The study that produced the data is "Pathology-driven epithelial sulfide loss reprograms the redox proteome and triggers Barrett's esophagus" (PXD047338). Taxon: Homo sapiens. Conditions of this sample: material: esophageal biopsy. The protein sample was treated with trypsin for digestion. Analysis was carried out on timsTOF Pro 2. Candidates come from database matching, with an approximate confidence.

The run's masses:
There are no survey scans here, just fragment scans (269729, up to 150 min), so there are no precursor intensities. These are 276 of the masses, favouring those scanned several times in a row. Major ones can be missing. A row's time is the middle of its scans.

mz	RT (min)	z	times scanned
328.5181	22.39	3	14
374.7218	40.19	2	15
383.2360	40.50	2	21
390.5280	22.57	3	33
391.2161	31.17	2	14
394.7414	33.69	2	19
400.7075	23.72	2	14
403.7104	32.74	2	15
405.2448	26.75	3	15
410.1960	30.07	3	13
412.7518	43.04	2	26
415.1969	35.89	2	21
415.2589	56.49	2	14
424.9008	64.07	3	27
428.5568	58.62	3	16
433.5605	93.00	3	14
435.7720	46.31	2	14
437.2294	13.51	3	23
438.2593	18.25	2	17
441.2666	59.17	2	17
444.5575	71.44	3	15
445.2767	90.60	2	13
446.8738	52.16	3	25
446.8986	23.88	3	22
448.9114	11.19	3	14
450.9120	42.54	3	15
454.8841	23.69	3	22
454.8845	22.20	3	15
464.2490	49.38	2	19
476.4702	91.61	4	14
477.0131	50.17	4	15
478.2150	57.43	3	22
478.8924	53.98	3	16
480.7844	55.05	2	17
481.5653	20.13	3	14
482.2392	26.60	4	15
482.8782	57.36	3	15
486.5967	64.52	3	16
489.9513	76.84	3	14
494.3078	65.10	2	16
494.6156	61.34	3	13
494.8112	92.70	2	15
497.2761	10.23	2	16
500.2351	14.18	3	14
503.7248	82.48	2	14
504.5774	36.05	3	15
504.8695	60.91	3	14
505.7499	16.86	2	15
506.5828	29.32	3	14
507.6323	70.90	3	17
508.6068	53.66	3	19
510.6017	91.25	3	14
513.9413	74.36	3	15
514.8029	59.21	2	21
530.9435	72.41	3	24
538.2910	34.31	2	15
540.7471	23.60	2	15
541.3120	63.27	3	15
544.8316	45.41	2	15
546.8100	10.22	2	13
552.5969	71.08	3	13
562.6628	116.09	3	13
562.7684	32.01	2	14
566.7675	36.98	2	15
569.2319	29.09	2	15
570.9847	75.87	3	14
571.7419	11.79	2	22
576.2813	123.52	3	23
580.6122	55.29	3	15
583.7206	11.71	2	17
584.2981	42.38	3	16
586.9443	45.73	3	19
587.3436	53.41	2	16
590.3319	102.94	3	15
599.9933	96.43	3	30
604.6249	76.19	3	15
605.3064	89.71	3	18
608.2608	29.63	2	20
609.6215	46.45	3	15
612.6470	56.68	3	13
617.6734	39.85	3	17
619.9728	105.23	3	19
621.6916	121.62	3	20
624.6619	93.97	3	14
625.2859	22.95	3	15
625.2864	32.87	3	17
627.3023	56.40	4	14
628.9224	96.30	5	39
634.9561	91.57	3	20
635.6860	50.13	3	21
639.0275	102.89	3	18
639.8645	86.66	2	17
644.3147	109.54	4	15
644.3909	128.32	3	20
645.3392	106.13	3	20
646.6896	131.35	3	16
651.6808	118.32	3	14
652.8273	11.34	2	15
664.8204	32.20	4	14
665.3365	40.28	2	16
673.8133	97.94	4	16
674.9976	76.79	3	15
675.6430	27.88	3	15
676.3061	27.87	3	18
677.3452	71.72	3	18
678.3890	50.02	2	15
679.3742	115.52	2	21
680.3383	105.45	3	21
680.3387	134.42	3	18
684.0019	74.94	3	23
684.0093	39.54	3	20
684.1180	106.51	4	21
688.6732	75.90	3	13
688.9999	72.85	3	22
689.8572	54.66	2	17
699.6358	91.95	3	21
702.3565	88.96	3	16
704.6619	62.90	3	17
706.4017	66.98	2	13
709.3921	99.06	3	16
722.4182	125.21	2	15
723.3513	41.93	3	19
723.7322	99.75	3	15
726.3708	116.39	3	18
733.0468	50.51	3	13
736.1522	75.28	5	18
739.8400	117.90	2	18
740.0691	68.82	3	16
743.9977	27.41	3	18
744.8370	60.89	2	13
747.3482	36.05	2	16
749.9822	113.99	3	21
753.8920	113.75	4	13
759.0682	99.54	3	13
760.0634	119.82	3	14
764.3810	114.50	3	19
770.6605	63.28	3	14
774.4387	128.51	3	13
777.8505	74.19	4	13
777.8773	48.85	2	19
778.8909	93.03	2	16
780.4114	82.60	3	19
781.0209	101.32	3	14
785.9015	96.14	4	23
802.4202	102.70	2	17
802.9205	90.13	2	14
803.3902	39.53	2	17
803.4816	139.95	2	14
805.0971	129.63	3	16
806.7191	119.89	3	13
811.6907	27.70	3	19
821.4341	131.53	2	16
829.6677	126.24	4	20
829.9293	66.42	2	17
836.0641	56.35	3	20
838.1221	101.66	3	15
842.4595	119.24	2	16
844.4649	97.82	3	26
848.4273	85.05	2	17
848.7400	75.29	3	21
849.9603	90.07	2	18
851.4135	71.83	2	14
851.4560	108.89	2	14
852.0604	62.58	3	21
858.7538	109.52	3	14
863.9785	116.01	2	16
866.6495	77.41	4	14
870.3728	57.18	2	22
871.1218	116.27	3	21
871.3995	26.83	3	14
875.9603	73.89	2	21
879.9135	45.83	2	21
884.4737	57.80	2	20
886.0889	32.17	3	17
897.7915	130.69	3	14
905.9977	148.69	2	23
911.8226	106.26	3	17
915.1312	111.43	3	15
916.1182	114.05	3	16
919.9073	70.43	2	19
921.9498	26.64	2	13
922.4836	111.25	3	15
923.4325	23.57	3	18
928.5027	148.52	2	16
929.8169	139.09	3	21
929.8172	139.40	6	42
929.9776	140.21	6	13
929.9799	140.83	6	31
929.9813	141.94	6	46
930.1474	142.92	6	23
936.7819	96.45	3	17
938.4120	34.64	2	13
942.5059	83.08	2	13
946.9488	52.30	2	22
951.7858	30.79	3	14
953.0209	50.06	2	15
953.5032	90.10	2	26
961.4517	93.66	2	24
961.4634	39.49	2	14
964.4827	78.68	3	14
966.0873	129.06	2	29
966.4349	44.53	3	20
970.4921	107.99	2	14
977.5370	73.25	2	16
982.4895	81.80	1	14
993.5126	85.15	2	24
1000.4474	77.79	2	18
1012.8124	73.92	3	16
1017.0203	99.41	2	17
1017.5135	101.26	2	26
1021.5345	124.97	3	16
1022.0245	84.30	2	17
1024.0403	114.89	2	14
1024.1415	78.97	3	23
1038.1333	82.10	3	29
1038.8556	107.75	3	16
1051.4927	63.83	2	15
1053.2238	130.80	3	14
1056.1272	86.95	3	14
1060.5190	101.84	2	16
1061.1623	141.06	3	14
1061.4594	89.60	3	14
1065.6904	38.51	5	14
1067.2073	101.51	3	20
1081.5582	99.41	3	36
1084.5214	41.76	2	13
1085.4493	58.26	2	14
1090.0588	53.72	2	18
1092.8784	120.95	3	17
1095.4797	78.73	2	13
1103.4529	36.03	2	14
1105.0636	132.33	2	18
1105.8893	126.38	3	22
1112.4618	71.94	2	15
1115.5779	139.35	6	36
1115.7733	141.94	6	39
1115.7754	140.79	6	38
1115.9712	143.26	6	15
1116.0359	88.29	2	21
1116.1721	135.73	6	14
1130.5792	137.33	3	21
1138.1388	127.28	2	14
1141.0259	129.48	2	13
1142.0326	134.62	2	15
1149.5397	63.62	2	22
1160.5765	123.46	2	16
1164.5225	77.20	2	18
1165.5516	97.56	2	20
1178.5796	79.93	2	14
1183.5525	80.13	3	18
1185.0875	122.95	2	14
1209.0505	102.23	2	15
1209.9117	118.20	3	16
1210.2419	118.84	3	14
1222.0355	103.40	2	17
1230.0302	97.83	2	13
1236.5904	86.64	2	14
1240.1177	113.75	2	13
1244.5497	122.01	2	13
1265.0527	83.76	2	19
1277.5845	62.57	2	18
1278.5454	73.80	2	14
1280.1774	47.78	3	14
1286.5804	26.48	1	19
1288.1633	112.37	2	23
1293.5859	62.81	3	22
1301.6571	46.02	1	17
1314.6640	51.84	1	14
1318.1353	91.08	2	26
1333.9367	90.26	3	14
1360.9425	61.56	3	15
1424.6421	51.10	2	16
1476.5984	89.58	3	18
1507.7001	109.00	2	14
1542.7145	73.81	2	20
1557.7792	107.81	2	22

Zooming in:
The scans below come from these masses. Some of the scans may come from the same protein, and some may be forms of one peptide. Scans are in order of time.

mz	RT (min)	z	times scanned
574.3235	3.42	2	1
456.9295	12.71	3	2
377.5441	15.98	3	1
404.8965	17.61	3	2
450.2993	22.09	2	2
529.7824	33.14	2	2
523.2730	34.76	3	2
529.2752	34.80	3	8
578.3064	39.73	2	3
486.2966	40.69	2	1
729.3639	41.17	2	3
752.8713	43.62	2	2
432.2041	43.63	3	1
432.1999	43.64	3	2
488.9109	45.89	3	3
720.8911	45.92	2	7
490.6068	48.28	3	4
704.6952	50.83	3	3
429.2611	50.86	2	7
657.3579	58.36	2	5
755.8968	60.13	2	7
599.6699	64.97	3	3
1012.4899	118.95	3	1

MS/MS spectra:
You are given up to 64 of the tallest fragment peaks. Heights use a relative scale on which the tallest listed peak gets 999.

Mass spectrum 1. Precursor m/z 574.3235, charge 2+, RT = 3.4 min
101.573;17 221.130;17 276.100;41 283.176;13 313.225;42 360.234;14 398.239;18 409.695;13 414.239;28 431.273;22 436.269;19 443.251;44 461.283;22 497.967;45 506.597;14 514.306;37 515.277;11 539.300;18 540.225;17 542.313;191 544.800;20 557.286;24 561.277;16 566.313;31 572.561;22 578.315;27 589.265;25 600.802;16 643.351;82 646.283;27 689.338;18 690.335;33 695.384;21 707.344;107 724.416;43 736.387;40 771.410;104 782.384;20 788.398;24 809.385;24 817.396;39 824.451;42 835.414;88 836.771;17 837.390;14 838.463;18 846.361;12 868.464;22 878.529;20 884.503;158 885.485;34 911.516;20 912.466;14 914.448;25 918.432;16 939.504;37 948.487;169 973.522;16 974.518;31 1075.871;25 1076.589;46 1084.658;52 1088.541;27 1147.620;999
Match: AKLQEM[Oxidation]AGKR (probable)
Source protein: Envoplakin (EVPL, Q92817)
Fragment ions:
y3: 360.234
y4: 431.273
y5: 578.315
y6: 707.344
y7: 835.414
y8: 948.487
y9: 1076.589
b3: 313.225
b7: 788.398
b9: 973.522
y4-NH3: 414.239
y5-NH3: 561.277
y6-CH4SO: 643.351
y6-H2O: 689.338
y6-NH3: 690.335
y7-CH4SO: 771.410
y7-H2O: 817.396
y7-NH3 2+: 409.695
precursor: 1147.620
int M[Oxidation]AG: 276.100

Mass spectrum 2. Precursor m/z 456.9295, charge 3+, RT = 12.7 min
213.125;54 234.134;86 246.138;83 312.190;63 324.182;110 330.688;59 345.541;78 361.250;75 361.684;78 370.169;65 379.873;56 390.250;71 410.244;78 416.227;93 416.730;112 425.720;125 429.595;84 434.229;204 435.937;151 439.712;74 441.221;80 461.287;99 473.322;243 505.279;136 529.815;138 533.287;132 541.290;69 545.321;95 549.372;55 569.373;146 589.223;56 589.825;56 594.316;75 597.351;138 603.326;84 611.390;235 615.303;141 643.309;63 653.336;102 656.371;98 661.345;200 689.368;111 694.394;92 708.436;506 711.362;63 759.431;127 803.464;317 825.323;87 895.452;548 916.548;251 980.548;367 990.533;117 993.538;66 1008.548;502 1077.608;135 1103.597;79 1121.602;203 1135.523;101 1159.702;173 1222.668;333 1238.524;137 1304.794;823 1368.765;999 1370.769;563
Match: RKTM[Oxidation]QPHLLTK (secure)
Source protein: Envoplakin (EVPL, Q92817)
Fragment ions:
y3: 361.250
y5: 611.390
y6: 708.436
b4: 533.287
b5: 661.345
b7: 895.452
b8: 1008.548
b10: 1222.668
y7-NH3 2+: 410.244
b5-CH4SO: 597.351
b7-NH3 2+: 439.712
b8-H2O: 990.533
b9-H2O: 1103.597
b10-NH3 2+: 603.326
a8: 980.548
int PHLL: 461.287

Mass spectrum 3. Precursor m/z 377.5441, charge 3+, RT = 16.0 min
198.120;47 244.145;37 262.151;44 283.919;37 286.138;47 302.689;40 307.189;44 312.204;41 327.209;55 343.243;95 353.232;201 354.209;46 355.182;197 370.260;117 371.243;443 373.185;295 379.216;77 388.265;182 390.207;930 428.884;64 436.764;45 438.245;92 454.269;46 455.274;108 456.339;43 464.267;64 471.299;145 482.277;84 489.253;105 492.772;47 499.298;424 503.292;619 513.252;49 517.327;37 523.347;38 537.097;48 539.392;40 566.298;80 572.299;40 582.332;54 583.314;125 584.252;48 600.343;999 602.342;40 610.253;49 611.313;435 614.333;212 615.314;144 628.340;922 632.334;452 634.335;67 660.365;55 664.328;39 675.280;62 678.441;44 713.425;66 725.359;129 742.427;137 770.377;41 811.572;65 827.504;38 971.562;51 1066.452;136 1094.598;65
Match: RLTQEIQSR (secure)
Source protein: Envoplakin (EVPL, Q92817)
Fragment ions:
y2: 262.151
y3: 390.207
y4: 503.292
y5: 632.334
b3: 371.243
b4: 499.298
b5: 628.340
y3-NH3: 373.185
y5-NH3: 615.314
b3-H2O: 353.232
b3-NH3: 354.209
b4-NH3: 482.277
b5-NH3: 611.313
a3: 343.243
a4: 471.299
a5: 600.343

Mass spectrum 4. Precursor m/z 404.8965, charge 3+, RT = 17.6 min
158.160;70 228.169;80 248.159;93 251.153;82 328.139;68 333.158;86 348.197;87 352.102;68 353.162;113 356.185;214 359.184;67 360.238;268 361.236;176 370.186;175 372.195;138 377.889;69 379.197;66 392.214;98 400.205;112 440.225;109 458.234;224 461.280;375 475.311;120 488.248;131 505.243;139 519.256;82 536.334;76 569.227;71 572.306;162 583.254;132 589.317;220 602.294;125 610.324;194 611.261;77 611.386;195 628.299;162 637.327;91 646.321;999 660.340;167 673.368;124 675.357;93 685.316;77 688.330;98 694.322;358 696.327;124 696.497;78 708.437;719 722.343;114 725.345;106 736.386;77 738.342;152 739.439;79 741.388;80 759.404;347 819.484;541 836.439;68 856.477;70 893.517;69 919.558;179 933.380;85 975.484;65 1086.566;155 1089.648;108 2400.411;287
Relative to scan 2, this peptide measures about 156.10 Da lighter. Recurring here: that scan's y5 and y6. Shifted by that mass: that scan's b5 to 505.243 (b4 here).
Match: KTM[Oxidation]QPHLLTK (probable)
Source protein: Envoplakin (EVPL, Q92817)
Fragment ions:
y2: 248.159
y5: 611.386
y6: 708.437
b4: 505.243
b5: 602.294
b6-CH4SO: 675.357

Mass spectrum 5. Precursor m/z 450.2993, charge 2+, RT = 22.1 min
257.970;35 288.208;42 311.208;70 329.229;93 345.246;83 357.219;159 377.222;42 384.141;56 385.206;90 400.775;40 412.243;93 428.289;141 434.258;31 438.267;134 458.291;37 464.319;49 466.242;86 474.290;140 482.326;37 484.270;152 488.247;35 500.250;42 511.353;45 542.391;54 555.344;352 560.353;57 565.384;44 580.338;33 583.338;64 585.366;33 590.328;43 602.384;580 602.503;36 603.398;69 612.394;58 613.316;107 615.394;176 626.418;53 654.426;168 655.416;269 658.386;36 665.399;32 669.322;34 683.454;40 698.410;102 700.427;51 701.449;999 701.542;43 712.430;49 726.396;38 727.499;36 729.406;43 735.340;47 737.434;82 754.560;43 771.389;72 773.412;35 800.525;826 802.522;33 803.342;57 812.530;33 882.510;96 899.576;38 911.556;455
Match: VVVKEVVK (secure)
Source protein: Envoplakin (EVPL, Q92817)
Fragment ions:
y3: 345.246
y4: 474.290
y5: 602.384
y6: 701.449
y7: 800.525
b5: 555.344
b6: 654.426
y5-NH3: 585.366
y6-H2O: 683.454
a6: 626.418

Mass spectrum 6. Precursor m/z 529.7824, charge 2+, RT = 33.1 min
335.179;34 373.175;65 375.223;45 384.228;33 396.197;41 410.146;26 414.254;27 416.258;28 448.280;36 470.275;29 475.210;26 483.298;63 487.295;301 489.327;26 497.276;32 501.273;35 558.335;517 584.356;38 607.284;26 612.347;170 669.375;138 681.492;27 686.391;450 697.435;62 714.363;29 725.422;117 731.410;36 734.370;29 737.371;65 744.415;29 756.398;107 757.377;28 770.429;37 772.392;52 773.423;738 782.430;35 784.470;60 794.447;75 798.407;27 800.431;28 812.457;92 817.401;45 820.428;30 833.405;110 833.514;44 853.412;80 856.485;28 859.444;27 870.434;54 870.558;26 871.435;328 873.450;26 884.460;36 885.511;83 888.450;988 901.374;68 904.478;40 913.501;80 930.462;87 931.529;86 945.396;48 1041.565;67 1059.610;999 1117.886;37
Match: GLDSQAAQLR (secure)
Source protein: Envoplakin (EVPL, Q92817)
Fragment ions:
y3: 416.258
y4: 487.295
y5: 558.335
y6: 686.391
y7: 773.423
y8: 888.450
y9 2+: 501.273
b4: 373.175
b9: 884.460
y4-NH3: 470.275
y6-NH3: 669.375
y7-NH3: 756.398
y8-H2O: 870.434
y8-NH3: 871.435

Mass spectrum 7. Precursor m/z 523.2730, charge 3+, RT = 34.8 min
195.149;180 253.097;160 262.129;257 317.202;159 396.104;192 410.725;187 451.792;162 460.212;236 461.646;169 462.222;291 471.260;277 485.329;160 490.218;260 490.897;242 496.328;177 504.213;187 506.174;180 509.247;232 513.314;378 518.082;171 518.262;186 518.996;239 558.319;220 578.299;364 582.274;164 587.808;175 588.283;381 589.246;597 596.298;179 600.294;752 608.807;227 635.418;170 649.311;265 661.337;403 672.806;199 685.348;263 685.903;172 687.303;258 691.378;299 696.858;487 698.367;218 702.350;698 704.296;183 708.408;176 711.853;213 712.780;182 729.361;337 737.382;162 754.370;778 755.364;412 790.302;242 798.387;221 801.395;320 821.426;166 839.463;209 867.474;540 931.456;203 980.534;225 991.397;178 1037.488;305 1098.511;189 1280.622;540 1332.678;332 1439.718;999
Match: unassigned

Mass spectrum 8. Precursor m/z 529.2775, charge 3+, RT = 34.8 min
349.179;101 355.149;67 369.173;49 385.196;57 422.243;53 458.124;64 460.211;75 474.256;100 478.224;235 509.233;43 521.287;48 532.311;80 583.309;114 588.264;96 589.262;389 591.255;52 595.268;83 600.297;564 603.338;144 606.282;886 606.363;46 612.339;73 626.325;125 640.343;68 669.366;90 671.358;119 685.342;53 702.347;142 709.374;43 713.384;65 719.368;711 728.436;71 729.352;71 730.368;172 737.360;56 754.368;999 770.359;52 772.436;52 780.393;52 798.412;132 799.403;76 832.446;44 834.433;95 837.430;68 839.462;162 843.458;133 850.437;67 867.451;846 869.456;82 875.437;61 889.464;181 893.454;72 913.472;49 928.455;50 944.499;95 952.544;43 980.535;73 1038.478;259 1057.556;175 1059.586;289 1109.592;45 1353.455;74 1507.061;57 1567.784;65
Match: KVEQDPGLLQESSR (secure)
Source protein: Envoplakin (EVPL, Q92817)
Fragment ions:
y3: 349.179
y4: 478.224
y5: 606.282
y6: 719.368
y7: 832.446
y8: 889.464
y13 2+: 729.352
b5: 600.297
b7: 754.368
b8: 867.451
b9: 980.535
y4-H2O: 460.211
y5-H2O: 588.264
y5-NH3: 589.262
y6-NH3: 702.347
b7-NH3 2+: 369.173
b8-NH3: 850.437
a8: 839.462
a9: 952.544

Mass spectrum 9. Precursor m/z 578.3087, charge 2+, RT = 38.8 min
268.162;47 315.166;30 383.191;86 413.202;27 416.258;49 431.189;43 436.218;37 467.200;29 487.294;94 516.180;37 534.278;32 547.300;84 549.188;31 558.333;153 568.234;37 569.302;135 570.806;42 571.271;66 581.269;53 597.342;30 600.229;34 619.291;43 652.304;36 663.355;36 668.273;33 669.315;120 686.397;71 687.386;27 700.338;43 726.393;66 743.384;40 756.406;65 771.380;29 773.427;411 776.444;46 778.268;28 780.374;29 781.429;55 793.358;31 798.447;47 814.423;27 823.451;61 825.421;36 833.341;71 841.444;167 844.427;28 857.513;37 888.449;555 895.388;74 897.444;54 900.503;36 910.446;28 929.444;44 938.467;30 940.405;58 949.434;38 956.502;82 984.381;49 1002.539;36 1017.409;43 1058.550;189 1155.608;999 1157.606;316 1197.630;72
Relative to scan 6, this peptide measures about 97.05 Da heavier. The peaks in common include that scan's y3, y4, y5, y6, y7 and y8.
Match: PGLDSQAAQLR (secure)
Source protein: Envoplakin (EVPL, Q92817)
Fragment ions:
y3: 416.258
y4: 487.294
y5: 558.333
y6: 686.397
y7: 773.427
y8: 888.449
y10: 1058.550
b3: 268.162
b4: 383.191
b7: 669.315
y7-NH3: 756.406
y8-NH3 2+: 436.218
precursor-H2O 2+: 569.302
precursor: 1155.608

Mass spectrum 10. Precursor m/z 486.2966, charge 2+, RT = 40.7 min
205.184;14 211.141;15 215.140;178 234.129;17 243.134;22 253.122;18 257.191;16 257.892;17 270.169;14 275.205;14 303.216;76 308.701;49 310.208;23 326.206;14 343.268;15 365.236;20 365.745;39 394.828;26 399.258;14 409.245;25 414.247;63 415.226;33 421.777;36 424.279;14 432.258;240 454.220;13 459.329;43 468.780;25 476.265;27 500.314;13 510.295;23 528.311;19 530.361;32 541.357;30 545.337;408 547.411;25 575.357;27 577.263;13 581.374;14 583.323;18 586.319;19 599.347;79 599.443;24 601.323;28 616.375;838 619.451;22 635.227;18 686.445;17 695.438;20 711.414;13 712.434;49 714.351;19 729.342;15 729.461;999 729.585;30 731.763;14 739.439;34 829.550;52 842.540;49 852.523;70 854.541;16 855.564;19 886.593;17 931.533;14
Match: ELLALEKR (secure)
Source protein: Envoplakin (EVPL, Q92817)
Fragment ions:
y2: 303.216
y3: 432.258
y4: 545.337
y5: 616.375
y6: 729.461
y6 2+: 365.236
y7: 842.540
y7 2+: 421.777
b2: 243.134
y3-H2O: 414.247
y3-NH3: 415.226
y4-NH3: 528.311
y5-NH3: 599.347
y6-NH3: 712.434
b4-H2O: 409.245
a2: 215.140

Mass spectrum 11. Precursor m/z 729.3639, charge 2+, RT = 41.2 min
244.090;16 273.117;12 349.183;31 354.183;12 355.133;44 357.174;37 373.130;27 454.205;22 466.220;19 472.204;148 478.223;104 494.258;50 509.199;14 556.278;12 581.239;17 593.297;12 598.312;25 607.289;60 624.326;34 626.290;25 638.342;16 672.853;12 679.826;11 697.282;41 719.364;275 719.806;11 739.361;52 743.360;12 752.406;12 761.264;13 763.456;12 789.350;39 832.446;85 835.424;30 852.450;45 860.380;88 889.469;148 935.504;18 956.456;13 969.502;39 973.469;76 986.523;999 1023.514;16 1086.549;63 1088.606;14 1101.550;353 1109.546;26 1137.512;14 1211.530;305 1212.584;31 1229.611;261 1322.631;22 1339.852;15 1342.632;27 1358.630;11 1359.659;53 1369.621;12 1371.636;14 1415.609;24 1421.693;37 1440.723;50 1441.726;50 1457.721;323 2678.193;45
Against scan 8, the neutral mass is about 128.10 Da lighter. Recurring here: that scan's y3, y4, y6, y7 and y8. Moved by the same mass: scan 8's b5 to 472.204 (b4 here), b8 to 739.361 (b7 here), b9 to 852.450 (b8 here).
Match: VEQDPGLLQESSR (secure)
Source protein: Envoplakin (EVPL, Q92817)
Fragment ions:
y3: 349.183
y4: 478.223
y6: 719.364
y7: 832.446
y8: 889.469
y9: 986.523
y10: 1101.550
y11: 1229.611
y12: 1358.630
y12 2+: 679.826
b3: 357.174
b4: 472.204
b7: 739.361
b8: 852.450
b10: 1109.546
y9-NH3: 969.502
y11-NH3: 1212.584
b8-NH3: 835.424
precursor: 1457.721
int QD: 244.090

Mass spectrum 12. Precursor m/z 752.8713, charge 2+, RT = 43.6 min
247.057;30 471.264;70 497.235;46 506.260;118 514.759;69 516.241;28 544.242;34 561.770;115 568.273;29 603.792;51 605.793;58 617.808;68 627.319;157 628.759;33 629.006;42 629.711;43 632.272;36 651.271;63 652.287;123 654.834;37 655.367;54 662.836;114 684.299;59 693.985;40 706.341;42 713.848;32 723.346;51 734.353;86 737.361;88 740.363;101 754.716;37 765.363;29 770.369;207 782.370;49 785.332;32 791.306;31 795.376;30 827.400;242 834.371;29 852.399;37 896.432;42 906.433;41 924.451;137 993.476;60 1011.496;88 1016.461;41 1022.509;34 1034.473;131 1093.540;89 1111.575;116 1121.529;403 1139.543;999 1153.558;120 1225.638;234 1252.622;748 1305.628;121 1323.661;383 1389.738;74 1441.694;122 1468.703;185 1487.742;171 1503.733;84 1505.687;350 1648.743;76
Match: SQVRPSDGPSQIAY (secure)
Source protein: Envoplakin (EVPL, Q92817)
Fragment ions:
y10: 1034.473
b4: 471.264
b7: 770.369
b8: 827.400
b9: 924.451
b10: 1011.496
b11: 1139.543
b12: 1252.622
b13: 1323.661
y10-H2O: 1016.461
b9-H2O: 906.433
b10-H2O: 993.476
b10-H2O 2+: 497.235
b11-H2O: 1121.529
b11-NH3 2+: 561.770
b12-H2O 2+: 617.808

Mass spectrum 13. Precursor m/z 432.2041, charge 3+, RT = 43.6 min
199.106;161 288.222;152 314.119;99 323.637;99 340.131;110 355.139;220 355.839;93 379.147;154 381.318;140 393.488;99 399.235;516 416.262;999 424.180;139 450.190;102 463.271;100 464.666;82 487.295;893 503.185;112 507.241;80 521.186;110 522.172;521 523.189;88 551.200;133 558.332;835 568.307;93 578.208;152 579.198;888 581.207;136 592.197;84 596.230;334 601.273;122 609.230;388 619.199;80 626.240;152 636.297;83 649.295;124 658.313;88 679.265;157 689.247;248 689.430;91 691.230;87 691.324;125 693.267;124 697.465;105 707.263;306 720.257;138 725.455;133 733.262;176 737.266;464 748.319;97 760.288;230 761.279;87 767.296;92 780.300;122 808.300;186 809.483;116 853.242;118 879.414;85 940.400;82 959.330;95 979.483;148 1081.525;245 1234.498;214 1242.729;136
Match: DPGLDSQAAQLR plus an aluminium ion in place of three protons (+23.958 Da), site not determined (uncertain)
Source protein: Envoplakin (EVPL, Q92817), if the peptide is right
Fragment ions:
y3: 416.262
y4: 487.295
y5: 558.332
b5: 522.172
b7: 737.266
b8: 808.300
y3-NH3: 399.235
a8: 780.300

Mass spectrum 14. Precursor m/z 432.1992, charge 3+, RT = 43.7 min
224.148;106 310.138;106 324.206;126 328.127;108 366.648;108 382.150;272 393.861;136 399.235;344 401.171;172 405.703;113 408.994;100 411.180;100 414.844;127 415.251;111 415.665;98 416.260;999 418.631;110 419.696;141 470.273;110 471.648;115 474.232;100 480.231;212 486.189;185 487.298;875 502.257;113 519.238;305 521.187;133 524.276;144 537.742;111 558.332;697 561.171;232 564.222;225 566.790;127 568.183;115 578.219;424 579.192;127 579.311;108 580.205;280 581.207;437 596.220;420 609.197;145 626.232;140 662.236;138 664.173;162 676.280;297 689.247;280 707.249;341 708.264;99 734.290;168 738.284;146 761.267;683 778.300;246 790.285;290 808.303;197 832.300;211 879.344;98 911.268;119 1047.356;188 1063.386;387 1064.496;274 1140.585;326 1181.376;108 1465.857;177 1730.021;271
Match: DPGLDSQAAQLR + an aluminium ion in place of three protons (+23.958 Da) (site open) (uncertain)
Source protein: Envoplakin (EVPL, Q92817), if the peptide is right
Fragment ions:
y3: 416.260
y4: 487.298
y5: 558.332
y11 3+: 393.861
b8: 808.303
b9: 879.344
y3-NH3: 399.235
y4-NH3: 470.273
y10-H2O: 1064.496
b8-H2O: 790.285

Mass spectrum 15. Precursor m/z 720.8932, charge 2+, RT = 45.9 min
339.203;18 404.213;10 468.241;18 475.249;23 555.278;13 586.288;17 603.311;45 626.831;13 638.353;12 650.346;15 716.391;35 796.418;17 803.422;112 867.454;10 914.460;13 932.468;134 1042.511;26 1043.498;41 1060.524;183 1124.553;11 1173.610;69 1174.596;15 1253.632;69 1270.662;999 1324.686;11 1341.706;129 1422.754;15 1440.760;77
Match: VAPLQESIQAQEK (secure)
Source protein: Envoplakin (EVPL, Q92817)
Fragment ions:
y3: 404.213
y4: 475.249
y5: 603.311
y6: 716.391
y7: 803.422
y8: 932.468
y9: 1060.524
y10: 1173.610
y11: 1270.662
y12: 1341.706
b6: 638.353
y5-NH3: 586.288
y8-H2O: 914.460
y9-H2O: 1042.511
y9-NH3: 1043.498
y11-NH3: 1253.632
y11-H2O 2+: 626.831
y12-NH3: 1324.686
precursor: 1440.760
int PLQ: 339.203
int PLQE: 468.241
int PLQES: 555.278

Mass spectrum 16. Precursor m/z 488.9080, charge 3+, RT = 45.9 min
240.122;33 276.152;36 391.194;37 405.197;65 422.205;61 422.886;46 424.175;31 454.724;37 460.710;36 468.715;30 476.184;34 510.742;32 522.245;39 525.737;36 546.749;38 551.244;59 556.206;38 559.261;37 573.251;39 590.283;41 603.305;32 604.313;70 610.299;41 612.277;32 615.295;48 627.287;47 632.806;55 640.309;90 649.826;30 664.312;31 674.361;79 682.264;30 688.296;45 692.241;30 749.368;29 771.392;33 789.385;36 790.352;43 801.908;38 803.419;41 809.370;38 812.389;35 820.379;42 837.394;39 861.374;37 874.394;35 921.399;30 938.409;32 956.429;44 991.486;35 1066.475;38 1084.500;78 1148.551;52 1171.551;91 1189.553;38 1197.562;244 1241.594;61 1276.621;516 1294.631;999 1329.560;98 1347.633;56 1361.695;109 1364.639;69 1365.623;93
Relative to scan 15, this peptide measures about 23.93 Da heavier. Shared peaks include that scan's y5 and y7. Moved by the same mass: that scan's y10 to 1197.562.
Match: VAPLQESIQAQEK with an aluminium ion in place of three protons (+23.958 Da); the site is not settled (probable)
Source protein: Envoplakin (EVPL, Q92817)
Fragment ions:
y2: 276.152
y5: 603.305
y7: 803.419
y8: 956.429
y9: 1084.500
y10: 1197.562
y11: 1294.631
b11: 1189.553
y8-H2O: 938.409
y9-H2O: 1066.475
y10-H2O 2+: 590.283
y11-H2O: 1276.621
y12-H2O: 1347.633
b11-H2O: 1171.551

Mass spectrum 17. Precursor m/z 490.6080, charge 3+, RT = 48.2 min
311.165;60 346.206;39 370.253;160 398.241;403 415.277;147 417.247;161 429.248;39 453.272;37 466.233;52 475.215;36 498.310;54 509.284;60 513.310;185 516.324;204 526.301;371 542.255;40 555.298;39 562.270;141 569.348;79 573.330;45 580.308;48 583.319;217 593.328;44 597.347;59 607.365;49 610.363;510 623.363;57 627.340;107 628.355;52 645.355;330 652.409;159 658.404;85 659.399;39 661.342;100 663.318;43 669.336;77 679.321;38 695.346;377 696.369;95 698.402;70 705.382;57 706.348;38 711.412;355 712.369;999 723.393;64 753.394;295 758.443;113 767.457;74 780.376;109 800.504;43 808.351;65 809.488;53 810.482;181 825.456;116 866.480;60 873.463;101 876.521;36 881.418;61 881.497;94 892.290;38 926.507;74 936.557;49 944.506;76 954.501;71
Match: RAGLQADLEVAAQK (secure)
Source protein: Envoplakin (EVPL, Q92817)
Fragment ions:
y3: 346.206
y4: 417.247
y5: 516.324
y6: 645.355
y7: 758.443
y8: 873.463
y9: 944.506
y11 2+: 593.328
b5: 526.301
b6: 597.347
b7: 712.369
b8: 825.456
b9: 954.501
y6-H2O: 627.340
y9-H2O: 926.507
b5-NH3: 509.284
b7-NH3: 695.346
a6: 569.348

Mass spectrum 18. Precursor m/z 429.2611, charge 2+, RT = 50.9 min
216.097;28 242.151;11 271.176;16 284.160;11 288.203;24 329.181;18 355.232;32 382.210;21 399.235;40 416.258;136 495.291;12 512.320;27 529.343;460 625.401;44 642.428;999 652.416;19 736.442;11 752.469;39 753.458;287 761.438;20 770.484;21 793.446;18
Match: SQLLQLR (secure)
Source protein: Envoplakin (EVPL, Q92817)
Fragment ions:
y2: 288.203
y3: 416.258
y4: 529.343
y5: 642.428
y6: 770.484
b2: 216.097
b3: 329.181
y2-NH3: 271.176
y3-NH3: 399.235
y4-NH3: 512.320
y5-NH3: 625.401
y6-NH3: 753.458
int QL: 242.151
int QLL: 355.232

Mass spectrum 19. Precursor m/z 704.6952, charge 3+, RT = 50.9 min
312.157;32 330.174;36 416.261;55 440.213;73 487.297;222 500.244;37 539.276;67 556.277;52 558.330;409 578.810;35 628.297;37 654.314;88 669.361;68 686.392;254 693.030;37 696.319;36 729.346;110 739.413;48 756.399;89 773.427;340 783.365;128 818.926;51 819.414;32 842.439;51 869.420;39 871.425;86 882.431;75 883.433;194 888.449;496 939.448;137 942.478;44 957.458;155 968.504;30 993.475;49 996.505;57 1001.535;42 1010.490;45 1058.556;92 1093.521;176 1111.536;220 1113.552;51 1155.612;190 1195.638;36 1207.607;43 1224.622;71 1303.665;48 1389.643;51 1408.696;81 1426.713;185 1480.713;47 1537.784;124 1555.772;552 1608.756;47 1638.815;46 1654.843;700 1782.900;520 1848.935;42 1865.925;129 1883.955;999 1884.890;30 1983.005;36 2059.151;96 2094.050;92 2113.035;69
Relative to scan 9, the neutral mass is about 956.46 Da heavier. The peaks in common include that scan's y3, y4, y5, y6, y7, y8 and y10. Shifted by that mass: that scan's b3 to 1224.622 (b11 here).
Match: EVTQVERDPGLDSQAAQLR (secure)
Source protein: Envoplakin (EVPL, Q92817)
Fragment ions:
y3: 416.261
y4: 487.297
y5: 558.330
y6: 686.392
y7: 773.427
y8: 888.449
y9: 1001.535
y10: 1058.556
y11: 1155.612
y13: 1426.713
y14: 1555.772
y15: 1654.843
y16: 1782.900
y17: 1883.955
y17 2+: 942.478
y18: 1983.005
b7: 842.439
b8: 957.458
b10: 1111.536
b10 2+: 556.277
b11: 1224.622
y6-NH3: 669.361
y7-NH3: 756.399
y8-NH3: 871.425
y14-H2O: 1537.784
y15-H2O 2+: 818.926
y15-NH3 2+: 819.414
y16-NH3 2+: 883.433
y17-H2O: 1865.925
b3-H2O: 312.157
b4-H2O: 440.213
b5-H2O: 539.276
b8-H2O: 939.448
b10-H2O: 1093.521
b11-NH3: 1207.607
b15-NH3: 1608.756
int VERD: 500.244

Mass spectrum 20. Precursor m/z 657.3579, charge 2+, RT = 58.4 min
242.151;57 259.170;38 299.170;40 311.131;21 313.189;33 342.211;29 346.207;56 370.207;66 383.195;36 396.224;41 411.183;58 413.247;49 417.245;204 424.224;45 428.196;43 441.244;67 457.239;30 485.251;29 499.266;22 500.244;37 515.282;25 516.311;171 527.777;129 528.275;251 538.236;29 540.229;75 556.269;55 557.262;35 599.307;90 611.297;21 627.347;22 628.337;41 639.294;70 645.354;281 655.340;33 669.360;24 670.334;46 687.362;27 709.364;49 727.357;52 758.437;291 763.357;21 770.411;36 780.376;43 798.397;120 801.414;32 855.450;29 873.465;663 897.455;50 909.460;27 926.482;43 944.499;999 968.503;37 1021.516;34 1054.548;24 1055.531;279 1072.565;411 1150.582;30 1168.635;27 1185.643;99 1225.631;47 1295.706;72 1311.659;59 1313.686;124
Relative to scan 17, this peptide measures about 156.10 Da lighter. Recurring here: scan 17's y3, y4, y5, y6, y7, y8 and y9. Moved by the same mass: scan 17's b5 to 370.207 (b4 here), b6 to 441.244 (b5 here), b7 to 556.269 (b6 here), b8 to 669.360 (b7 here), b9 to 798.397 (b8 here).
Match: AGLQADLEVAAQK (secure)
Source protein: Envoplakin (EVPL, Q92817)
Fragment ions:
y3: 346.207
y4: 417.245
y5: 516.311
y6: 645.354
y7: 758.437
y8: 873.465
y9: 944.499
y10: 1072.565
y11: 1185.643
b3: 242.151
b4: 370.207
b5: 441.244
b6: 556.269
b7: 669.360
b8: 798.397
b9: 897.455
b10: 968.503
y6-H2O: 627.347
y8-H2O: 855.450
y9-H2O: 926.482
y10-H2O: 1054.548
y10-NH3: 1055.531
y10-H2O 2+: 527.777
y10-NH3 2+: 528.275
y12-NH3: 1225.631
b8-H2O: 780.376
b11-H2O: 1021.516
b12-NH3: 1150.582
a4: 342.211
a5: 413.247
int GLQ: 299.170

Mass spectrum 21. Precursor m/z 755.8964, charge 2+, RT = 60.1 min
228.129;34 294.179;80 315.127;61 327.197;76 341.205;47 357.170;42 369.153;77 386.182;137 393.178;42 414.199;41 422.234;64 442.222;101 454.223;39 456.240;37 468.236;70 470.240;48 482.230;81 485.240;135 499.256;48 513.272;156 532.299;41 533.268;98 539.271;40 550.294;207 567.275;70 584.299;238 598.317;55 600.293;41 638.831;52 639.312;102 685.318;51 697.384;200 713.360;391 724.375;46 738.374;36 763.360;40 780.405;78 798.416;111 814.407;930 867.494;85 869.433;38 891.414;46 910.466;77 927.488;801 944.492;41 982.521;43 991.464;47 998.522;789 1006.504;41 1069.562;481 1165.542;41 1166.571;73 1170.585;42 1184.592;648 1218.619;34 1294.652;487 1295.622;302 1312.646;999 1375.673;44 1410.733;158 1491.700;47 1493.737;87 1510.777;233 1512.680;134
Match: VVQDAALTYQQFK (secure)
Source protein: Envoplakin (EVPL, Q92817)
Fragment ions:
y2: 294.179
y3: 422.234
y4: 550.294
y5: 713.360
y6: 814.407
y7: 927.488
y8: 998.522
y9: 1069.562
y10: 1184.592
y11: 1312.646
b3: 327.197
b4: 442.222
b5: 513.272
b6: 584.299
b7: 697.384
y4-NH3: 533.268
y7-NH3: 910.466
y10-H2O: 1166.571
y11-H2O: 1294.652
y11-NH3: 1295.622
b6-NH3: 567.275
precursor: 1510.777
int QDA: 315.127
int VQDA: 414.199

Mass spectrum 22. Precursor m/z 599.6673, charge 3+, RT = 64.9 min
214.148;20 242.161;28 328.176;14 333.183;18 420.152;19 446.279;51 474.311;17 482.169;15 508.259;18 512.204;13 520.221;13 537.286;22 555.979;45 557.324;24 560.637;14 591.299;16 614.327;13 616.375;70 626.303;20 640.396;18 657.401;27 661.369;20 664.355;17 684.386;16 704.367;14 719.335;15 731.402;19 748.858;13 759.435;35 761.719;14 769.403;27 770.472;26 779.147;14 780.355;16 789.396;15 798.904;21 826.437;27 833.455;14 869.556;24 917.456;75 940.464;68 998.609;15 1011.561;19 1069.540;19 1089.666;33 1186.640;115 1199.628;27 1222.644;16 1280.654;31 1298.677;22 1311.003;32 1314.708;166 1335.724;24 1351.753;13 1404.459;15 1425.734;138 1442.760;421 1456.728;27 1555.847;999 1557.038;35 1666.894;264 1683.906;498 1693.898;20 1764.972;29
Match: IQIQQLRGEDAVISAR (secure)
Source protein: Envoplakin (EVPL, Q92817)
Fragment ions:
y3: 333.183
y6: 616.375
y7: 731.402
y9: 917.456
y10 2+: 537.286
y11: 1186.640
y12: 1314.708
y13: 1442.760
y14: 1555.847
y15: 1683.906
y13-NH3: 1425.734
y15-NH3: 1666.894
y15-H2O 2+: 833.455

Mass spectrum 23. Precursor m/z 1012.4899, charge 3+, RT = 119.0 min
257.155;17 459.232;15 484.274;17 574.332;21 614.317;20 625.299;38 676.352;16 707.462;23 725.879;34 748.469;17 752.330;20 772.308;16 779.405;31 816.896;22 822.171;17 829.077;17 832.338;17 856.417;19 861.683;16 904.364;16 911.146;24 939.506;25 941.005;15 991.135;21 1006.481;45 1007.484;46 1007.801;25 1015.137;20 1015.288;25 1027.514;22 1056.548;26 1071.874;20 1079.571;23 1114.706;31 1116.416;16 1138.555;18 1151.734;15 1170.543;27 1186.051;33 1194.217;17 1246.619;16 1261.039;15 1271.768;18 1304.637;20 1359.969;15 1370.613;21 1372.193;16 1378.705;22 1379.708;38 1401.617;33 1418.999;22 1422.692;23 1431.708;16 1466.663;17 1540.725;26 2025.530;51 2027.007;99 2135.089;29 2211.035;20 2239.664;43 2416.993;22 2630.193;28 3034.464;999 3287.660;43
Match: DRATASHLSQALQAALQDYELQADTYR (uncertain)
Source protein: Envoplakin (EVPL, Q92817), if the peptide is right
Fragment ions:
y5: 625.299
y11: 1401.617
b11: 1138.555
b13: 1379.708
b14 2+: 725.879
b26-NH3 2+: 1422.692
precursor-H2O 3+: 1006.481

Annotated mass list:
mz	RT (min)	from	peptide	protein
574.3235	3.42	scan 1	AKLQEM[Oxidation]AGKR	EVPL
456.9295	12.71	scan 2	RKTM[Oxidation]QPHLLTK	EVPL
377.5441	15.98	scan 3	RLTQEIQSR	EVPL
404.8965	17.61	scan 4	KTM[Oxidation]QPHLLTK	EVPL
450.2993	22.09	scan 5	VVVKEVVK	EVPL
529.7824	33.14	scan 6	GLDSQAAQLR	EVPL
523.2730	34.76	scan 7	not assigned	-
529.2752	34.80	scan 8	KVEQDPGLLQESSR	EVPL
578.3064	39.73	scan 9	PGLDSQAAQLR	EVPL
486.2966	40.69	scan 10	ELLALEKR	EVPL
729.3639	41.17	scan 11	VEQDPGLLQESSR	EVPL
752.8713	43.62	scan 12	SQVRPSDGPSQIAY	EVPL
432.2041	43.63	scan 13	DPGLDSQAAQLR with an aluminium ion in place of three protons (+23.958 Da); the site is not settled (only a guess)	EVPL, if the peptide is right
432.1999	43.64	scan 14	DPGLDSQAAQLR with an aluminium ion in place of three protons (+23.958 Da) (unlocalised) (only a guess)	EVPL, if the peptide is right
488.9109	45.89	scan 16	VAPLQESIQAQEK with an aluminium ion in place of three protons (+23.958 Da) (unlocalised)	EVPL
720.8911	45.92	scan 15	VAPLQESIQAQEK	EVPL
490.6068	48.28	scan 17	RAGLQADLEVAAQK	EVPL
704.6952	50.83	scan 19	EVTQVERDPGLDSQAAQLR	EVPL
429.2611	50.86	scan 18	SQLLQLR	EVPL
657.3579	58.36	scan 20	AGLQADLEVAAQK	EVPL
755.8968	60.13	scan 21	VVQDAALTYQQFK	EVPL
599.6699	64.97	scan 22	IQIQQLRGEDAVISAR	EVPL
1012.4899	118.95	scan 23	DRATASHLSQALQAALQDYELQADTYR (uncertain)	EVPL, if the peptide is right

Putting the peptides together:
- Scans 1, 2, 3, 4, 5, 6, 8, 9, 10, 11, 12, 15, 16, 17, 18, 19, 20, 21 and 22: 18 peptides of Envoplakin (EVPL, Q92817). These scans cover residues 744-756, 772-785, 792-800, 846-858, 940-946, 986-999, 1007-1052, 1059-1066, 1074-1081, 1141-1154 and 1215-1224 of its 2033 residues. Scans 13, 14 and 23 may belong here too.